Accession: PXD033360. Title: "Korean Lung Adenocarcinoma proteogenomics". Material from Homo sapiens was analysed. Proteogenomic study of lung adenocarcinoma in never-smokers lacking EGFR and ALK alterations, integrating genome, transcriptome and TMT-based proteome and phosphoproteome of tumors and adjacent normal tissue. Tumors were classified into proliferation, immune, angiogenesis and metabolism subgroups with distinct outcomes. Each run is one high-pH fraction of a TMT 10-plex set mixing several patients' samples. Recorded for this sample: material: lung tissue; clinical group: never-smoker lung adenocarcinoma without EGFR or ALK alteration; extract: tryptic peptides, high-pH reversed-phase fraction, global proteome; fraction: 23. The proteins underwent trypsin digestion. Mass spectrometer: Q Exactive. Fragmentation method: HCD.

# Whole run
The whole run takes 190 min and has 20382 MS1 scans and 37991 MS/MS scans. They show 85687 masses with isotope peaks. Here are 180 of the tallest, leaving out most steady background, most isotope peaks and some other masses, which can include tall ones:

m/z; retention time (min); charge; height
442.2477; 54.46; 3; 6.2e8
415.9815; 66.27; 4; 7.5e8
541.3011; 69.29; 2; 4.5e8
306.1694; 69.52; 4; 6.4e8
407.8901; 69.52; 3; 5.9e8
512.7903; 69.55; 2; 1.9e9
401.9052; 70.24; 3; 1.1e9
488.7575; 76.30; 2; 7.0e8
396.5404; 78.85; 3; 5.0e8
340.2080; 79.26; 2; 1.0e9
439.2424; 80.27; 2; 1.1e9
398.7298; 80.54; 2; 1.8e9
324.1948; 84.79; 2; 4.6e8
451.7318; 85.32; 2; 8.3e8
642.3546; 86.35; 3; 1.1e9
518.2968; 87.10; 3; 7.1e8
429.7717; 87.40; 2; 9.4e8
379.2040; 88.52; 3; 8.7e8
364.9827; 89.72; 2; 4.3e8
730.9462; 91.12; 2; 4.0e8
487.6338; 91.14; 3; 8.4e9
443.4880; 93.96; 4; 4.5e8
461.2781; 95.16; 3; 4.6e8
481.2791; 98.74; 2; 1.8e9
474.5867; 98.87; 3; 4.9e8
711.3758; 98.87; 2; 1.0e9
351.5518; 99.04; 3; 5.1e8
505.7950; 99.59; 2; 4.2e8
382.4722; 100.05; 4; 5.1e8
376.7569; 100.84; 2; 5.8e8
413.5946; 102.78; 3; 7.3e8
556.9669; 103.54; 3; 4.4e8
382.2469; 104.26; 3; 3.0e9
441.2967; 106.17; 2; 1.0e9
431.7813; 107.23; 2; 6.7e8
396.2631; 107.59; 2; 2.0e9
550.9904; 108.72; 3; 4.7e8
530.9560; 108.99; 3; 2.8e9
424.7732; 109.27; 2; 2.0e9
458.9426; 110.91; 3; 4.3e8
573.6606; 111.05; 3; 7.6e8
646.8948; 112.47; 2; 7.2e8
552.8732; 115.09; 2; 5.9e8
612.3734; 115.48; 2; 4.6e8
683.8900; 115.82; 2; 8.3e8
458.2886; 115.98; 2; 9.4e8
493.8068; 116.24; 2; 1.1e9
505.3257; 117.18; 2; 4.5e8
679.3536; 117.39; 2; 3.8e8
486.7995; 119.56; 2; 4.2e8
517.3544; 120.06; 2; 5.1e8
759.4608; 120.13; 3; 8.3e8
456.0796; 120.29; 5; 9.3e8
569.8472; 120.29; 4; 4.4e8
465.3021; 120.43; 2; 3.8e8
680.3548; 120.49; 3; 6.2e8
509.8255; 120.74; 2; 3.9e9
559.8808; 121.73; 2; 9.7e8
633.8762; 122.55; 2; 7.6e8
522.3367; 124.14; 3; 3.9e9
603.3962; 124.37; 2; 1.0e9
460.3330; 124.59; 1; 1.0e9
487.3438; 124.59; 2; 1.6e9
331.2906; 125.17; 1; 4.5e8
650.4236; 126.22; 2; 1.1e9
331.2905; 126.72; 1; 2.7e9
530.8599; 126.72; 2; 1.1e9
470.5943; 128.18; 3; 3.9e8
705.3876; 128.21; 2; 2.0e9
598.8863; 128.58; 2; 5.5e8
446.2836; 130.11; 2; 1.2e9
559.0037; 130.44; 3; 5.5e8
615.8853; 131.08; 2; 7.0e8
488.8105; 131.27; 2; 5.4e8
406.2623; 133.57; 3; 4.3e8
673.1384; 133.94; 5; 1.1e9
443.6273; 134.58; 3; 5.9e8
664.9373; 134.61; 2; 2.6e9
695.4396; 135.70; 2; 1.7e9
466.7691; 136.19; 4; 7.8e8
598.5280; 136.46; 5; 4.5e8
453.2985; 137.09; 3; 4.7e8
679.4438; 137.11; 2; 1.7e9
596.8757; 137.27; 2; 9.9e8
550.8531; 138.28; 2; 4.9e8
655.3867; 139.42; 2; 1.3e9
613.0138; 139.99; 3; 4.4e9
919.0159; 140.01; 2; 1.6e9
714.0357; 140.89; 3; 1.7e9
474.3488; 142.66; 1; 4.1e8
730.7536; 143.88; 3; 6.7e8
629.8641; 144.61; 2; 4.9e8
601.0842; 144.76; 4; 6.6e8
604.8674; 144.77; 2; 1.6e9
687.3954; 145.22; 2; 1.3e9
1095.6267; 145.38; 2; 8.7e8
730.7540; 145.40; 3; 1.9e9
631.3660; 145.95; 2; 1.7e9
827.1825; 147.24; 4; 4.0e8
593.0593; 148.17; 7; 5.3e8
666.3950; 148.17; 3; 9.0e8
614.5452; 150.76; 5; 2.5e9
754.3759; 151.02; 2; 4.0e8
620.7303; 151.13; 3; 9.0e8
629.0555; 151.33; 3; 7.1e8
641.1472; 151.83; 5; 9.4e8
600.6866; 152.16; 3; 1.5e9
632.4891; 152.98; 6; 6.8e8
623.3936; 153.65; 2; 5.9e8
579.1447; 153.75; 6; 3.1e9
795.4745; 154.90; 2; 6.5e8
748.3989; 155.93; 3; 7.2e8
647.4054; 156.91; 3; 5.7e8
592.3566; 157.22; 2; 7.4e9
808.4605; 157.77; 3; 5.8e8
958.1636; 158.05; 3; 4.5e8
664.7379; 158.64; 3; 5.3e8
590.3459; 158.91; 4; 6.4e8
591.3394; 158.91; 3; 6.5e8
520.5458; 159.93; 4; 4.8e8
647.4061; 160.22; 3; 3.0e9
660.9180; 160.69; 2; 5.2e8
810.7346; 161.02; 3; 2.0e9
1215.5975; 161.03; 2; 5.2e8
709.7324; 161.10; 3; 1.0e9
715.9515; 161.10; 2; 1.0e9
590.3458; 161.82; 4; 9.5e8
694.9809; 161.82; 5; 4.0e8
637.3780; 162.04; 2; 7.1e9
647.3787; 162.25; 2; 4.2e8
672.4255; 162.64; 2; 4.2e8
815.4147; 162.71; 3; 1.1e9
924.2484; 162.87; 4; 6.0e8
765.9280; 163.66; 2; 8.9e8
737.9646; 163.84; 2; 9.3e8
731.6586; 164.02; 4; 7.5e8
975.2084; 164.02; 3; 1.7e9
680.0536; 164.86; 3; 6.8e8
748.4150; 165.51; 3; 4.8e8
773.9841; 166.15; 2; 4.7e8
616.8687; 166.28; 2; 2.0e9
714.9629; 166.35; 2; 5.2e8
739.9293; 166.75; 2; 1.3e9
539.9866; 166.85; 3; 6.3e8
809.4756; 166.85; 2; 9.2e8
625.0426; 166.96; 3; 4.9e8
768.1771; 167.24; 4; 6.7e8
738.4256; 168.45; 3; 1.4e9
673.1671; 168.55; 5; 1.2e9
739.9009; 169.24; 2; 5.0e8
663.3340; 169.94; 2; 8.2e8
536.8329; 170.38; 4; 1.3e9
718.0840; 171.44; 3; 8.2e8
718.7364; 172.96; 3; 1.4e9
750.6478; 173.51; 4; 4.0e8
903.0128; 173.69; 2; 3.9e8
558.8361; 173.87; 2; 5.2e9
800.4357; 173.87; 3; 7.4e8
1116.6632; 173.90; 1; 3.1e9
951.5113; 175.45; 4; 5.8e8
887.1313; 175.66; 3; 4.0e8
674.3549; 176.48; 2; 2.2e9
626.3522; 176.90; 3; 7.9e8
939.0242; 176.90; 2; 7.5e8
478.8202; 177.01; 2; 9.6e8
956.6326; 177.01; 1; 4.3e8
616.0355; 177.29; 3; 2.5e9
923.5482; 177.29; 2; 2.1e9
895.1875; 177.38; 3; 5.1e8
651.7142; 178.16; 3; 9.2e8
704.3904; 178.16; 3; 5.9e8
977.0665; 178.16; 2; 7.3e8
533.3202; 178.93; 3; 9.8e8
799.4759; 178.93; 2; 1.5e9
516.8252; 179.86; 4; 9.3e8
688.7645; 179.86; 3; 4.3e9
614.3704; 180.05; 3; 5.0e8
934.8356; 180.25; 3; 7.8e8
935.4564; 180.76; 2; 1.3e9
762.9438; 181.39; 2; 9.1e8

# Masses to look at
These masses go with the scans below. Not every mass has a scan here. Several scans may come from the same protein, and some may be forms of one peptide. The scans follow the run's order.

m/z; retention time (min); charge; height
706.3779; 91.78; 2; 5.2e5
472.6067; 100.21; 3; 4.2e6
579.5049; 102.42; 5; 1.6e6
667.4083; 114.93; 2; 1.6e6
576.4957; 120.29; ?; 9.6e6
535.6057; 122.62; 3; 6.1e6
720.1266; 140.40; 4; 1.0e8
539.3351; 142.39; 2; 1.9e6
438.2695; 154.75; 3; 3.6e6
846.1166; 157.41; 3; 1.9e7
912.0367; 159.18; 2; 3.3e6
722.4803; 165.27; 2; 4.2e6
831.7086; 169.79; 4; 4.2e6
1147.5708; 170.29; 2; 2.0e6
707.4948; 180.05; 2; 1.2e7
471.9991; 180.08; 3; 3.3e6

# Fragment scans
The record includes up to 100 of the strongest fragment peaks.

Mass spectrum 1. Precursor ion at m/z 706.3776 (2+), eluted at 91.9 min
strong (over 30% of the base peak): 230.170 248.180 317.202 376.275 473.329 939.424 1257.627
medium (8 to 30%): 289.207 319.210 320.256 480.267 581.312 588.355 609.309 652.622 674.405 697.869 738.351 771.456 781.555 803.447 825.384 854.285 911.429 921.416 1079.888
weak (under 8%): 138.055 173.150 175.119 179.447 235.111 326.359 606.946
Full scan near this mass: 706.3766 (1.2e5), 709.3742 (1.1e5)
Identified fragments: 376.275 = y1 | 473.329 = y2 | 674.405 = y4 | 803.447 = y5 | 317.202 = b1 | 480.267 = b2 | 609.309 = b3 | 738.351 = b4 | 825.384 = b5 | 939.424 = b6 | 921.416 = b6-H2O | 289.207 = a1 | 581.312 = a3 | 911.429 = a6 | 697.869 = p-NH3^2 | 230.170 = whole tag
Best match: [TMT6plex]-SYEESNPK[TMT6plex] [99%]

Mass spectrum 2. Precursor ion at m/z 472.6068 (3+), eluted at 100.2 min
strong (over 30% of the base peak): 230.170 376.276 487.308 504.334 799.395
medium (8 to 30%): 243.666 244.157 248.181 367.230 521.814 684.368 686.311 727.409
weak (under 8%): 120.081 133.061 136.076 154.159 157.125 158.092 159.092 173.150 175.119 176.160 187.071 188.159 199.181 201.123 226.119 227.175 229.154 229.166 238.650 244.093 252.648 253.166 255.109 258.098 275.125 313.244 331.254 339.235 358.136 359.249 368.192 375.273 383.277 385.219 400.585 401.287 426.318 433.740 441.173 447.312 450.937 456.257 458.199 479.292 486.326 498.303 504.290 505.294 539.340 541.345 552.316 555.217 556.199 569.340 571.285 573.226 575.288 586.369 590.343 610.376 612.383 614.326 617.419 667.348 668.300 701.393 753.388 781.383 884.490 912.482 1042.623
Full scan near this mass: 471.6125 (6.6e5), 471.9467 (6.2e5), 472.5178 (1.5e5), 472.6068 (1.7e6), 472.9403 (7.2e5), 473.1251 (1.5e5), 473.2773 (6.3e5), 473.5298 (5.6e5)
Identified fragments: 376.276 = y1 | 504.334 = y2 | 617.419 = y3 | 227.175 = b2 | 383.277 = b3 | 498.303 = b4 | 569.340 = b5 | 684.368 = b6 | 799.395 = b7 | 912.482 = b8 | 359.249 = y1-NH3 | 486.326 = y2-H2O | 487.308 = y2-NH3 | 244.157 = y2-NH3^2 | 552.316 = b5-NH3 | 667.348 = b6-NH3 | 781.383 = b7-H2O | 199.181 = a2 | 541.345 = a5 | 884.490 = a8 | 187.071 = internal-DA | 385.219 = internal-LRD | 456.257 = internal-LRDA | 458.199 = internal-RDAD | 230.170 = whole tag
Best match: LLRDADDLQK[TMT6plex] [99%]

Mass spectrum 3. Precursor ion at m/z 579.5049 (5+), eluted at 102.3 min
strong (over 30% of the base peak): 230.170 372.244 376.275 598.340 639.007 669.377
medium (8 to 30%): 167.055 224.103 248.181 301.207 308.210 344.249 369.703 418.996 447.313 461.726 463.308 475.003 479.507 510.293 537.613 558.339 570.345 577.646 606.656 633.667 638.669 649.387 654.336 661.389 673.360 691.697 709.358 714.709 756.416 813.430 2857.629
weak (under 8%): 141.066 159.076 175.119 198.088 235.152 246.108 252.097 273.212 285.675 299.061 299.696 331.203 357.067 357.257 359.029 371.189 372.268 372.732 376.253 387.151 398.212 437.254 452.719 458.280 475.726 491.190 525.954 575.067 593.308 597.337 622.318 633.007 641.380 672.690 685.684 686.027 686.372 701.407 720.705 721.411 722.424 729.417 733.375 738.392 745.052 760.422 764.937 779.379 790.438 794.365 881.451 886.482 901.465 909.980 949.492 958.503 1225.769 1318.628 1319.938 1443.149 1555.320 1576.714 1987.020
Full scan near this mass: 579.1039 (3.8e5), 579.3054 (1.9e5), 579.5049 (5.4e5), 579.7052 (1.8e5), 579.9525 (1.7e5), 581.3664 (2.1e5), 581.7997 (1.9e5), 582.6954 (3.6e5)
Identified fragments: 376.275 = y1 | 301.207 = b1 | 372.244 = b2 | 598.340 = b4 | 669.377 = b5 | 756.416 = b6 | 813.430 = b7 | 790.438 = y4-H2O | 738.392 = b6-H2O | 273.212 = a1 | 344.249 = a2 | 570.345 = a4 | 641.380 = a5 | 246.108 = internal-SGT | 387.151 = internal-PSSD | 230.170 = whole tag
Best match: [TMT6plex]-AAPEASGTPSSDAVSRLEEEM[Oxidation]RK[TMT6plex] at M+1 [85%]

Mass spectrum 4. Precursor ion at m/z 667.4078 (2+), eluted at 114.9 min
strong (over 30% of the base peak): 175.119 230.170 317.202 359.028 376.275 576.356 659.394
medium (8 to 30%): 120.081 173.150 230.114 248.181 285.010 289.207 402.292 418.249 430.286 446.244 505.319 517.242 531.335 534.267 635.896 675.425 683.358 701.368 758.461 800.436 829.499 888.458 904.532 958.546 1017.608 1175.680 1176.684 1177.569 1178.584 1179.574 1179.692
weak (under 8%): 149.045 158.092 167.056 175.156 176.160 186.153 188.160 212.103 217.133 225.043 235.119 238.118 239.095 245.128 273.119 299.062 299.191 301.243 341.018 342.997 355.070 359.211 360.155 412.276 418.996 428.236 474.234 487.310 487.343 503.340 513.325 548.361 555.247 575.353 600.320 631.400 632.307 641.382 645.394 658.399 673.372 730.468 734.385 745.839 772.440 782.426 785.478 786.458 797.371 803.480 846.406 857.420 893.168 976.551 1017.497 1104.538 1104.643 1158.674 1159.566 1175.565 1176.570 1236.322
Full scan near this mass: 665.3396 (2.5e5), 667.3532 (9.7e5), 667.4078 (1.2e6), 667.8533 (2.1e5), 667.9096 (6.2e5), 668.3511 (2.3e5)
Identified fragments: 376.275 = y1 | 505.319 = y2 | 576.356 = y3 | 675.425 = y4 | 803.480 = y5 | 904.532 = y6 | 1017.608 = y7 | 317.202 = b1 | 430.286 = b2 | 531.335 = b3 | 659.394 = b4 | 758.461 = b5 | 829.499 = b6 | 958.546 = b7 | 487.310 = y2-H2O | 785.478 = y5-H2O | 786.458 = y5-NH3 | 412.276 = b2-H2O | 513.325 = b3-H2O | 641.382 = b4-H2O | 289.207 = a1 | 402.292 = a2 | 503.340 = a3 | 631.400 = a4 | 730.468 = a5 | 658.399 = p-H2O^2 | 230.170 = whole tag
Best match: [TMT6plex]-SITQVAEK[TMT6plex] [99%]

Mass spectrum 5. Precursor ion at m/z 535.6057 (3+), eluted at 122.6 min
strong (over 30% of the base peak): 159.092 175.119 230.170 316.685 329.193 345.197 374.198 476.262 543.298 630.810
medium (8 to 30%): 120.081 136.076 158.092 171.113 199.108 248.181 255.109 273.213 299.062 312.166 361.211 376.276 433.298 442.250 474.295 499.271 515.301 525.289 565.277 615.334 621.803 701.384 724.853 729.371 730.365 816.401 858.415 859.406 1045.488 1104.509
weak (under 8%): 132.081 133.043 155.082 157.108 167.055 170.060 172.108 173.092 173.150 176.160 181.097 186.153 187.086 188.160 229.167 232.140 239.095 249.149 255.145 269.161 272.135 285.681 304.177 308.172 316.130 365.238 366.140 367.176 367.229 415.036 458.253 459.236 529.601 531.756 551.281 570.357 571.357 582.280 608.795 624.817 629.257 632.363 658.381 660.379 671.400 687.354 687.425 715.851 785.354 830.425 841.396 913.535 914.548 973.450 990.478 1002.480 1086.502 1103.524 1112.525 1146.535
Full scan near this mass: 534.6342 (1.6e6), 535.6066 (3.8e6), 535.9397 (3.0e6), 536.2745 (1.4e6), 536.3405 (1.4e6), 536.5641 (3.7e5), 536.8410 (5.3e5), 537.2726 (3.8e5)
Identified fragments: 175.119 = y1 | 232.140 = y2 | 329.193 = y3 | 476.262 = y4 | 632.363 = y5 | 316.685 = y5^2 | 374.198 = y6^2 | 531.756 = y8^2 | 582.280 = y9^2 | 630.810 = y10^2 | 345.197 = b1 | 442.250 = b2 | 543.298 = b3 | 729.371 = b4 | 858.415 = b5 | 973.450 = b6 | 565.277 = b7^2 | 715.851 = b10^2 | 157.108 = y1-H2O | 158.092 = y1-NH3 | 312.166 = y3-NH3 | 458.253 = y4-H2O | 459.236 = y4-NH3 | 615.334 = y5-NH3 | 308.172 = y5-NH3^2 | 730.365 = y6-NH3 | 859.406 = y7-NH3 | 1045.488 = y8-NH3 | 1146.535 = y9-NH3 | 621.803 = y10-H2O^2 | 525.289 = b3-H2O | 1112.525 = b7-NH3 | 515.301 = a3 | 701.384 = a4 | 830.425 = a5 | 529.601 = p-H2O^3 | 155.082 = internal-PG | 171.113 = internal-PT-CO | 181.097 = internal-PT-H2O | 199.108 = internal-PT | 272.135 = internal-DR | 304.177 = internal-RF | 316.130 = internal-WE | 629.257 = internal-PTWED | 785.354 = internal-PTWEDR | 120.081 = Imm-F | 159.092 = Imm-W | 230.170 = whole tag
Best match: [TMT6plex]-DPTWEDRFPGR [99%]

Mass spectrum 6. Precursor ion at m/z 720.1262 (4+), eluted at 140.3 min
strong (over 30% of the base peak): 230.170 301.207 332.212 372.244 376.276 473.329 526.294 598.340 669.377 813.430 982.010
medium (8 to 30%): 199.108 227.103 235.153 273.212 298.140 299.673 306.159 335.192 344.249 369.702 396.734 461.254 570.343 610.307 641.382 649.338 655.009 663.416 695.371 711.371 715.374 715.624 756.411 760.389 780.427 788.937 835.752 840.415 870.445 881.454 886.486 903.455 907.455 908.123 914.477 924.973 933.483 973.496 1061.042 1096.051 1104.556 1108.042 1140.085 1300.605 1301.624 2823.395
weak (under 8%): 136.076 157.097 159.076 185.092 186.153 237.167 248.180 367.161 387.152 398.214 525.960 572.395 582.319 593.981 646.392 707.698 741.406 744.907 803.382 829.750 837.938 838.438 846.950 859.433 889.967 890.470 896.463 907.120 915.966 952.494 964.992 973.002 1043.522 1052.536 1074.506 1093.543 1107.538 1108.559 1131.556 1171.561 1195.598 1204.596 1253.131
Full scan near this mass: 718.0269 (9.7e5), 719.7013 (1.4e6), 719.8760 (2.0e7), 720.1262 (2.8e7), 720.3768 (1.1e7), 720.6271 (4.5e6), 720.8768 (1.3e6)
Identified fragments: 376.276 = y1 | 663.416 = y3 | 332.212 = y3^2 | 396.734 = y4^2 | 461.254 = y5^2 | 582.319 = y7^2 | 788.937 = y11^2 | 526.294 = y11^3 | 889.967 = y13^2 | 933.483 = y14^2 | 982.010 = y15^2 | 655.009 = y15^3 | 1061.042 = y17^2 | 707.698 = y17^3 | 1104.556 = y18^2 | 1140.085 = y19^2 | 760.389 = y19^3 | 1204.596 = y20^2 | 1253.131 = y21^2 | 835.752 = y21^3 | 859.433 = y22^3 | 301.207 = b1 | 372.244 = b2 | 598.340 = b4 | 669.377 = b5 | 756.411 = b6 | 813.430 = b7 | 914.477 = b8 | 1107.538 = b20^2 | 646.392 = y3-NH3 | 695.371 = y9-NH3^2 | 744.907 = y10-NH3^2 | 780.427 = y11-NH3^2 | 837.938 = y12-NH3^2 | 881.454 = y13-NH3^2 | 924.973 = y14-NH3^2 | 973.002 = y15-H2O^2 | 973.496 = y15-NH3^2 | 1052.536 = y17-NH3^2 | 1096.051 = y18-NH3^2 | 1131.556 = y19-NH3^2 | 1195.598 = y20-H2O^2 | 896.463 = b8-H2O | 273.212 = a1 | 344.249 = a2 | 570.343 = a4 | 641.382 = a5 | 886.486 = a8 | 715.374 = p-H2O^4 | 715.624 = p-NH3^4 | 157.097 = internal-PS-CO | 159.076 = internal-AS | 185.092 = internal-PS | 199.108 = internal-TP | 227.103 = internal-PE | 298.140 = internal-APE | 387.152 = internal-PSSD | 230.170 = whole tag | 838.438 = y12-NH3^2 iso1 | 890.470 = y13^2 iso1 | 1108.042 = b20^2 iso1
Best match: [TMT6plex]-AAPEASGTPSSDAVSRLEEEMRK[TMT6plex] at M+1 [99%]

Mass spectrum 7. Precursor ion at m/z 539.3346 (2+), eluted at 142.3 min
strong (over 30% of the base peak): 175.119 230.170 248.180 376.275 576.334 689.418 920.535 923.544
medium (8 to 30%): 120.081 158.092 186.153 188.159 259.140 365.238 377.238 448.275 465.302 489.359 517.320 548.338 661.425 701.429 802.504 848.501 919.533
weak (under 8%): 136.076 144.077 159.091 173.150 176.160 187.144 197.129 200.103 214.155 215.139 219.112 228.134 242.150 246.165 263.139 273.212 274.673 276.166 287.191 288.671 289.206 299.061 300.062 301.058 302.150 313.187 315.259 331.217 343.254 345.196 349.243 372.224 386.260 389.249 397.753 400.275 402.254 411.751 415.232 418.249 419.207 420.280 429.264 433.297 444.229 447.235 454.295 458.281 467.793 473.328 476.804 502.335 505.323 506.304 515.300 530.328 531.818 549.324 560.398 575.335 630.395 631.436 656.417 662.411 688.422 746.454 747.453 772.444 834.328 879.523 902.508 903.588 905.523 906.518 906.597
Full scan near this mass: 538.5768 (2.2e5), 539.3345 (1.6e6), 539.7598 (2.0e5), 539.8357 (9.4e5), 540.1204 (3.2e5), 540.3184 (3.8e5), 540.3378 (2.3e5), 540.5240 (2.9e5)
Identified fragments: 175.119 = y1 | 276.166 = y2 | 389.249 = y3 | 502.335 = y4 | 630.395 = y5 | 701.429 = y6 | 377.238 = b1 | 448.275 = b2 | 576.334 = b3 | 689.418 = b4 | 802.504 = b5 | 158.092 = y1-NH3 | 259.140 = y2-NH3 | 372.224 = y3-NH3 | 349.243 = a1 | 420.280 = a2 | 548.338 = a3 | 661.425 = a4 | 530.328 = p-H2O^2 | 313.187 = internal-AQI | 120.081 = Imm-F | 230.170 = whole tag
Best match: [TMT6plex]-FAQILTR [99%]

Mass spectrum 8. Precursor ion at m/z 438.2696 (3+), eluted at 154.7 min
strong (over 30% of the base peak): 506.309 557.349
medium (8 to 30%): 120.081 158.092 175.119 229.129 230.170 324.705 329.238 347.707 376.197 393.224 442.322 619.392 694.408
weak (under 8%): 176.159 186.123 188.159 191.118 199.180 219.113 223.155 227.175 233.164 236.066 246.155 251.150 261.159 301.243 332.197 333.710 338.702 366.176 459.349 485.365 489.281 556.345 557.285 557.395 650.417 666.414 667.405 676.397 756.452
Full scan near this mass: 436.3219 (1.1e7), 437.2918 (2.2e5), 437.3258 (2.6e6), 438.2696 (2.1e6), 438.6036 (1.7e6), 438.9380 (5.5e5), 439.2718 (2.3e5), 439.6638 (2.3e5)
Identified fragments: 175.119 = y1 | 246.155 = y2 | 393.224 = y3 | 506.309 = y4 | 619.392 = y5 | 756.452 = y6 | 329.238 = b1 | 442.322 = b2 | 557.349 = b3 | 694.408 = b4 | 347.707 = b4^2 | 158.092 = y1-NH3 | 229.129 = y2-NH3 | 376.197 = y3-NH3 | 489.281 = y4-NH3 | 676.397 = b4-H2O | 338.702 = b4-H2O^2 | 301.243 = a1 | 666.414 = a4 | 191.118 = internal-FA-CO | 199.180 = internal-LL-CO | 219.113 = internal-FA | 223.155 = internal-HL-CO | 227.175 = internal-LL | 233.164 = internal-LF-CO | 251.150 = internal-HL | 261.159 = internal-LF | 332.197 = internal-LFA | 366.176 = internal-LDH | 120.081 = Imm-F | 230.170 = whole tag
Best match: [TMT6plex]-VLDHLLFAR [99%]

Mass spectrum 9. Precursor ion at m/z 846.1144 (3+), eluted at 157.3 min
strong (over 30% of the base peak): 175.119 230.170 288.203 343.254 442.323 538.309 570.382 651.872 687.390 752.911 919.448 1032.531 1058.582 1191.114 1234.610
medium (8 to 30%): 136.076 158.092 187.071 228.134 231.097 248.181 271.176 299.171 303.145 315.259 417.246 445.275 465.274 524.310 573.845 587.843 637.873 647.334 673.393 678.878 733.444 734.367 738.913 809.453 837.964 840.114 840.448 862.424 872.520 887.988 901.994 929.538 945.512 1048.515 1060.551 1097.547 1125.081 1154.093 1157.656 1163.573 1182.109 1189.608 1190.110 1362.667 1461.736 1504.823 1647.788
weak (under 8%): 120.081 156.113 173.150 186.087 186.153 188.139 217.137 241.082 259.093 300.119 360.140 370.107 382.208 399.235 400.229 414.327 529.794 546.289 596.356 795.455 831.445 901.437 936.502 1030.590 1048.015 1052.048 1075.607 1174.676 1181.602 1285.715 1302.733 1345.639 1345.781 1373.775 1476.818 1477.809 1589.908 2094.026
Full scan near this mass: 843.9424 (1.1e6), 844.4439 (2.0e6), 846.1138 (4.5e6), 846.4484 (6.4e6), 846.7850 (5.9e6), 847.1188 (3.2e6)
Identified fragments: 175.119 = y1 | 288.203 = y2 | 417.246 = y3 | 546.289 = y4 | 647.334 = y5 | 734.367 = y6 | 862.424 = y7 | 919.448 = y8 | 1032.531 = y9 | 1163.573 = y10 | 1234.610 = y11 | 1362.667 = y12 | 1461.736 = y13 | 1647.788 = y15 | 1048.015 = y18^2 | 1097.547 = y19^2 | 343.254 = b1 | 442.323 = b2 | 570.382 = b3 | 733.444 = b4 | 445.275 = b5^2 | 1075.607 = b7 | 538.309 = b7^2 | 1174.676 = b8 | 587.843 = b8^2 | 1302.733 = b9 | 651.872 = b9^2 | 1373.775 = b10 | 687.390 = b10^2 | 1504.823 = b11 | 752.911 = b11^2 | 809.453 = b12^2 | 837.964 = b13^2 | 901.994 = b14^2 | 945.512 = b15^2 | 1060.551 = b17^2 | 1125.081 = b18^2 | 158.092 = y1-NH3 | 271.176 = y2-NH3 | 399.235 = y3-H2O | 901.437 = y8-H2O | 1345.639 = y12-NH3 | 872.520 = b5-NH3 | 929.538 = b6-NH3 | 465.274 = b6-NH3^2 | 1058.582 = b7-NH3 | 529.794 = b7-NH3^2 | 1157.656 = b8-NH3 | 1285.715 = b9-NH3 | 678.878 = b10-NH3^2 | 936.502 = b15-H2O^2 | 1052.048 = b17-NH3^2 | 315.259 = a1 | 414.327 = a2 | 1345.781 = a10 | 1476.818 = a11 | 840.114 = p-H2O^3 | 840.448 = p-NH3^3 | 186.087 = internal-GQ | 187.071 = internal-GE | 228.134 = internal-VQ | 231.097 = internal-TE | 241.082 = internal-EE-H2O | 259.093 = internal-EE | 299.171 = internal-VQA | 360.140 = internal-TEE | 136.076 = Imm-Y | 230.170 = whole tag | 1048.515 = y18^2 iso1 | 1477.809 = a11 iso1
Best match: [TMT6plex]-LVQYRGEVQAMLGQSTEELR [99%]

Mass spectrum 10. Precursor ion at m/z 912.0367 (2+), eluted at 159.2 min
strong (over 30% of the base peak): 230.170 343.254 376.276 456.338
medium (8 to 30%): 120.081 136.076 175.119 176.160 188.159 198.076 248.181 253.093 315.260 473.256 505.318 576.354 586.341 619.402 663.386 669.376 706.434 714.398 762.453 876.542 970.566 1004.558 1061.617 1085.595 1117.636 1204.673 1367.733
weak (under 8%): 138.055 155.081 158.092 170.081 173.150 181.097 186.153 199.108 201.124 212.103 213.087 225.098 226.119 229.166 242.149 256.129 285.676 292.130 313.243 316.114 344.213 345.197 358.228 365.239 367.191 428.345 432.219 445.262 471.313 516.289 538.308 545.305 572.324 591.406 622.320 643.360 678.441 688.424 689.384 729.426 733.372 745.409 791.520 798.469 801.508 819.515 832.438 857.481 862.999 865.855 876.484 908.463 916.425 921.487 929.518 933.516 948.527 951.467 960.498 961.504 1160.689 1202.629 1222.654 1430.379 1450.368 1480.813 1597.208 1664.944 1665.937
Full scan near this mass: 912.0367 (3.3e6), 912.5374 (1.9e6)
Identified fragments: 376.276 = y1 | 505.318 = y2 | 576.354 = y3 | 663.386 = y4 | 762.453 = y5 | 1004.558 = y8 | 1117.636 = y9 | 1204.673 = y10 | 1367.733 = y11 | 1480.813 = y12 | 343.254 = b1 | 456.338 = b2 | 619.402 = b3 | 706.434 = b4 | 819.515 = b5 | 876.542 = b6 | 1061.617 = b8 | 1160.689 = b9 | 929.518 = y7-H2O | 688.424 = b4-H2O | 801.508 = b5-H2O | 315.260 = a1 | 428.345 = a2 | 591.406 = a3 | 678.441 = a4 | 791.520 = a5 | 201.124 = internal-SI | 242.149 = internal-IGA | 136.076 = Imm-Y | 230.170 = whole tag
Best match: [TMT6plex]-LLYSIGANVSAEK[TMT6plex] [99%]

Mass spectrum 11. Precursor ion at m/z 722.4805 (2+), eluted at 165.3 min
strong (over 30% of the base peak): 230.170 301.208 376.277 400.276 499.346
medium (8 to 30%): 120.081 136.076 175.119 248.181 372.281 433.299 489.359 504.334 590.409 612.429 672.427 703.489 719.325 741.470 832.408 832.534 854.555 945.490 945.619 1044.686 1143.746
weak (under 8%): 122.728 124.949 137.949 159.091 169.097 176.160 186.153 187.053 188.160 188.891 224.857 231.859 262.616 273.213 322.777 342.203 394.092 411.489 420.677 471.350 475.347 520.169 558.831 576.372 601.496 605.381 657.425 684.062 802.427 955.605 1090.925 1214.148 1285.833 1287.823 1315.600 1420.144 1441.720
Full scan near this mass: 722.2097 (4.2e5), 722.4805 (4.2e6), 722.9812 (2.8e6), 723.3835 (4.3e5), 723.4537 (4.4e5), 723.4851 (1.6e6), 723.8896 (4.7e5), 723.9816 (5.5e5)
Identified fragments: 376.277 = y1 | 489.359 = y2 | 590.409 = y3 | 703.489 = y4 | 832.534 = y5 | 945.619 = y6 | 1044.686 = y7 | 1143.746 = y8 | 301.208 = b1 | 400.276 = b2 | 499.346 = b3 | 612.429 = b4 | 741.470 = b5 | 854.555 = b6 | 955.605 = b7 | 273.213 = a1 | 372.281 = a2 | 471.350 = a3 | 342.203 = internal-VLE | 230.170 = whole tag
Best match: [TMT6plex]-AVVLELTLK[TMT6plex] [99%]

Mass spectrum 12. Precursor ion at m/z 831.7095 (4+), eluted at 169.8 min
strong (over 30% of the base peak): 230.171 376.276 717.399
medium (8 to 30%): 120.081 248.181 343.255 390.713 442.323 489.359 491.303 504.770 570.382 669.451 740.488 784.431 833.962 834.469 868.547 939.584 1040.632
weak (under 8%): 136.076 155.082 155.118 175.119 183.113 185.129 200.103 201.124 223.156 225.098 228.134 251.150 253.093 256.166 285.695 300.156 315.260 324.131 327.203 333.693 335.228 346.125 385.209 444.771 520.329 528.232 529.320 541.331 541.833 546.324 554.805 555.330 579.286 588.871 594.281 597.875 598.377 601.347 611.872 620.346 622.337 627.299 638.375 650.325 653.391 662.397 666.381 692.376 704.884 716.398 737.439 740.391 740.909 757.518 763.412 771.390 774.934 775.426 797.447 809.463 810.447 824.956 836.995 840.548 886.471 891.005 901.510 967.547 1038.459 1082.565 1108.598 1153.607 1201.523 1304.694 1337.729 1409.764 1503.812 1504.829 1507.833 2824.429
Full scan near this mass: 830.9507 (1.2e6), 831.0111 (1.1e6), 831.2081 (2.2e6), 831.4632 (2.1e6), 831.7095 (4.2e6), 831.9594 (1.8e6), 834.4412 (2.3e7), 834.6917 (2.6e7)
Identified fragments: 376.276 = y1 | 491.303 = y2 | 620.346 = y3 | 717.399 = y4 | 967.547 = y6 | 1082.565 = y7 | 1153.607 = y8 | 385.209 = y8^3 | 1337.729 = y10 | 704.884 = y11^2 | 343.255 = b1 | 442.323 = b2 | 570.382 = b3 | 669.451 = b4 | 740.488 = b5 | 868.547 = b6 | 939.584 = b7 | 315.260 = a1 | 840.548 = a6 | 183.113 = internal-SL-H2O | 185.129 = internal-LA | 200.103 = internal-AQ | 201.124 = internal-SL | 223.156 = internal-HL-CO | 225.098 = internal-DH-CO | 228.134 = internal-VQ | 251.150 = internal-HL | 253.093 = internal-DH | 256.166 = internal-LAA | 300.156 = internal-LAD | 324.131 = internal-ADH | 327.203 = internal-VQV | 346.125 = internal-TED | 230.171 = whole tag
Best match: [TMT6plex]-IVQVAQAM[Oxidation]SLTEDVLAAALADHLPEDK[TMT6plex] at M+1 [90%]

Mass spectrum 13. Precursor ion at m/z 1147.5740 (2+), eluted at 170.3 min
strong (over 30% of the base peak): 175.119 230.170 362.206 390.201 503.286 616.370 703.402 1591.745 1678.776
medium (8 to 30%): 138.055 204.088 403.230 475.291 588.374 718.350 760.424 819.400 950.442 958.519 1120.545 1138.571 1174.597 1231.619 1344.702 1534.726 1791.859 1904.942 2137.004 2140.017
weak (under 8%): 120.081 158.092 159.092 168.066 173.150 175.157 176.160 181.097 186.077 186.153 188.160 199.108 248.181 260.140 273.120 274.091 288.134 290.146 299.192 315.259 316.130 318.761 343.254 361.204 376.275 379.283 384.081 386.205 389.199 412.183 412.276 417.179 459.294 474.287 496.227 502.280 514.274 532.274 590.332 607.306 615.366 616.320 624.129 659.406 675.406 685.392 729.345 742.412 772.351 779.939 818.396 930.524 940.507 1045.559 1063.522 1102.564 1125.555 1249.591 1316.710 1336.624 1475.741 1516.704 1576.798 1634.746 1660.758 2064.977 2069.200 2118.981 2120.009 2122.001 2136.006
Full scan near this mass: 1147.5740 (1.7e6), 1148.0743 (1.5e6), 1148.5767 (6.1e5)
Identified fragments: 175.119 = y1 | 290.146 = y2 | 403.230 = y3 | 532.274 = y4 | 718.350 = y5 | 819.400 = y6 | 950.442 = y7 | 1063.522 = y8 | 1120.545 = y9 | 1249.591 = y10 | 1336.624 = y11 | 1534.726 = y13 | 1591.745 = y14 | 1678.776 = y15 | 1791.859 = y16 | 1904.942 = y17 | 390.201 = b1 | 503.286 = b2 | 616.370 = b3 | 703.402 = b4 | 760.424 = b5 | 958.519 = b7 | 1045.559 = b8 | 1174.597 = b9 | 1231.619 = b10 | 1344.702 = b11 | 1475.741 = b12 | 1576.798 = b13 | 2120.009 = b17 | 158.092 = y1-NH3 | 273.120 = y2-NH3 | 386.205 = y3-NH3 | 1516.704 = y13-H2O | 1660.758 = y15-H2O | 685.392 = b4-H2O | 742.412 = b5-H2O | 940.507 = b7-H2O | 362.206 = a1 | 475.291 = a2 | 588.374 = a3 | 675.406 = a4 | 930.524 = a7 | 1316.710 = a11 | 1138.571 = p-H2O^2 | 181.097 = internal-PT-H2O | 199.108 = internal-PT | 260.140 = internal-TW-CO | 288.134 = internal-TW | 316.130 = internal-WE | 417.179 = internal-TWE | 159.092 = Imm-W | 230.170 = whole tag
Best match: [TMT6plex]-C[Carbamidomethyl]LLSGPTSEGLMTWELDR [99%]

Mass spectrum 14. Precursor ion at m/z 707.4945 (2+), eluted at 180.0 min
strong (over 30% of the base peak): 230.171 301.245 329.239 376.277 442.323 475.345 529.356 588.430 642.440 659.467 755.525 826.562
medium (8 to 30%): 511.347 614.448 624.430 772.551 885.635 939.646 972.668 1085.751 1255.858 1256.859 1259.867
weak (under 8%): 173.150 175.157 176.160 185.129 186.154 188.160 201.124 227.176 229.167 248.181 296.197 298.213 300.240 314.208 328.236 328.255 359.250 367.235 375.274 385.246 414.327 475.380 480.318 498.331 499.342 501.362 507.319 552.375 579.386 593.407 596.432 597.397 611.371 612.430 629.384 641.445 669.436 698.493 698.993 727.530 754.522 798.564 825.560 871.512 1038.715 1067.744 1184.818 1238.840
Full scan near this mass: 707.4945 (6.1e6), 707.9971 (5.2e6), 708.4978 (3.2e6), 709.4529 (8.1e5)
Identified fragments: 376.277 = y1 | 475.345 = y2 | 588.430 = y3 | 659.467 = y4 | 772.551 = y5 | 885.635 = y6 | 972.668 = y7 | 1085.751 = y8 | 329.239 = b1 | 442.323 = b2 | 529.356 = b3 | 642.440 = b4 | 755.525 = b5 | 826.562 = b6 | 939.646 = b7 | 1038.715 = b8 | 359.250 = y1-NH3 | 1067.744 = y8-H2O | 511.347 = b3-H2O | 624.430 = b4-H2O | 301.245 = a1 | 414.327 = a2 | 501.362 = a3 | 614.448 = a4 | 727.530 = a5 | 798.564 = a6 | 698.493 = p-H2O^2 | 185.129 = internal-LA | 201.124 = internal-LS | 227.176 = internal-LL | 296.197 = internal-LSL-H2O | 298.213 = internal-LLA | 314.208 = internal-LSL | 385.246 = internal-SLLA | 230.171 = whole tag | 698.993 = p-H2O^2 iso1
Best match: [TMT6plex]-VLSLLALVK[TMT6plex] [99%]

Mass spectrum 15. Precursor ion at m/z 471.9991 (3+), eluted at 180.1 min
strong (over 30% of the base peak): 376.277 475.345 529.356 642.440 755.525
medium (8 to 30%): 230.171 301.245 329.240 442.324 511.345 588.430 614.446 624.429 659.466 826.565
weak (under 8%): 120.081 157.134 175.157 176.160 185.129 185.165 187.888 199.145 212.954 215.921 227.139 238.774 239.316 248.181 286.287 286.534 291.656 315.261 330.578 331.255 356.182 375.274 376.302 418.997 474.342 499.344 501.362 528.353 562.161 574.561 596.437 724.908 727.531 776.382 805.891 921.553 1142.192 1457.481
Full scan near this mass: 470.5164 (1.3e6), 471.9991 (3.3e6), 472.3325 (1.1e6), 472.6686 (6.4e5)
The same neutral mass as scan 14, in a different charge state and at about the same time. Shared peaks include scan 14's b3, b4, b5, b6, y1, y2, y3 and y4.
Identified fragments: 376.277 = y1 | 475.345 = y2 | 588.430 = y3 | 659.466 = y4 | 329.240 = b1 | 442.324 = b2 | 529.356 = b3 | 642.440 = b4 | 755.525 = b5 | 826.565 = b6 | 511.345 = b3-H2O | 624.429 = b4-H2O | 301.245 = a1 | 501.362 = a3 | 614.446 = a4 | 727.531 = a5 | 157.134 = internal-LA-CO | 185.129 = internal-LA | 230.171 = whole tag
Best match: [TMT6plex]-VLSLLALVK[TMT6plex] [99%]

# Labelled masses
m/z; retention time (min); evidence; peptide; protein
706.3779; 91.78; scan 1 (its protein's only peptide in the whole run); [TMT6plex]-SYEESNPK[TMT6plex]; HM13 (rests on one peptide)
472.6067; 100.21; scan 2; LLRDADDLQK[TMT6plex]; APOE
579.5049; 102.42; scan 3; [TMT6plex]-AAPEASGTPSSDAVSRLEEEM[Oxidation]RK[TMT6plex] at M+1; CORO1A
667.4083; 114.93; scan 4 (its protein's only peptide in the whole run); [TMT6plex]-SITQVAEK[TMT6plex]; ZNF451 (rests on one peptide)
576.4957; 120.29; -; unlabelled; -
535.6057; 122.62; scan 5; [TMT6plex]-DPTWEDRFPGR; RETSAT
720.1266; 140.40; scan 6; [TMT6plex]-AAPEASGTPSSDAVSRLEEEMRK[TMT6plex] at M+1; CORO1A
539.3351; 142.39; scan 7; [TMT6plex]-FAQILTR; VWA8
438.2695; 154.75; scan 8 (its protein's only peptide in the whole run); [TMT6plex]-VLDHLLFAR; MGAM2 (rests on one peptide)
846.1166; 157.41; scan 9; [TMT6plex]-LVQYRGEVQAMLGQSTEELR; APOE
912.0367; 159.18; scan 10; [TMT6plex]-LLYSIGANVSAEK[TMT6plex]; VWA8
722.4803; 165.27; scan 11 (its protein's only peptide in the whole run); [TMT6plex]-AVVLELTLK[TMT6plex]; BHLHE40 (or a close relative) (rests on one peptide)
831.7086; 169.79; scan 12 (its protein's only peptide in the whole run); [TMT6plex]-IVQVAQAM[Oxidation]SLTEDVLAAALADHLPEDK[TMT6plex] at M+1; PIGS (rests on one peptide)
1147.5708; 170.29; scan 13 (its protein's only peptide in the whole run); [TMT6plex]-C[Carbamidomethyl]LLSGPTSEGLMTWELDR; PIGS (rests on one peptide)
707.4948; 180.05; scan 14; [TMT6plex]-VLSLLALVK[TMT6plex]; PSME2
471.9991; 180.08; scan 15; [TMT6plex]-VLSLLALVK[TMT6plex]; PSME2

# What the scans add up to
- Scans 2 and 9: 2 peptides of Apolipoprotein E (APOE, P02649). These scans cover residues 133-152 and 166-175 of its 317 residues.
- Scans 7 and 10: 2 peptides of von Willebrand factor A domain-containing protein 8 (VWA8, A3KMH1). These scans cover residues 277-289 and 1844-1850 of its 1905 residues.
- Scans 12 and 13: 2 peptides of GPI-anchor transamidase component PIGS (PIGS, Q96S52). These scans cover residues 186-212 and 408-425 of its 555 residues.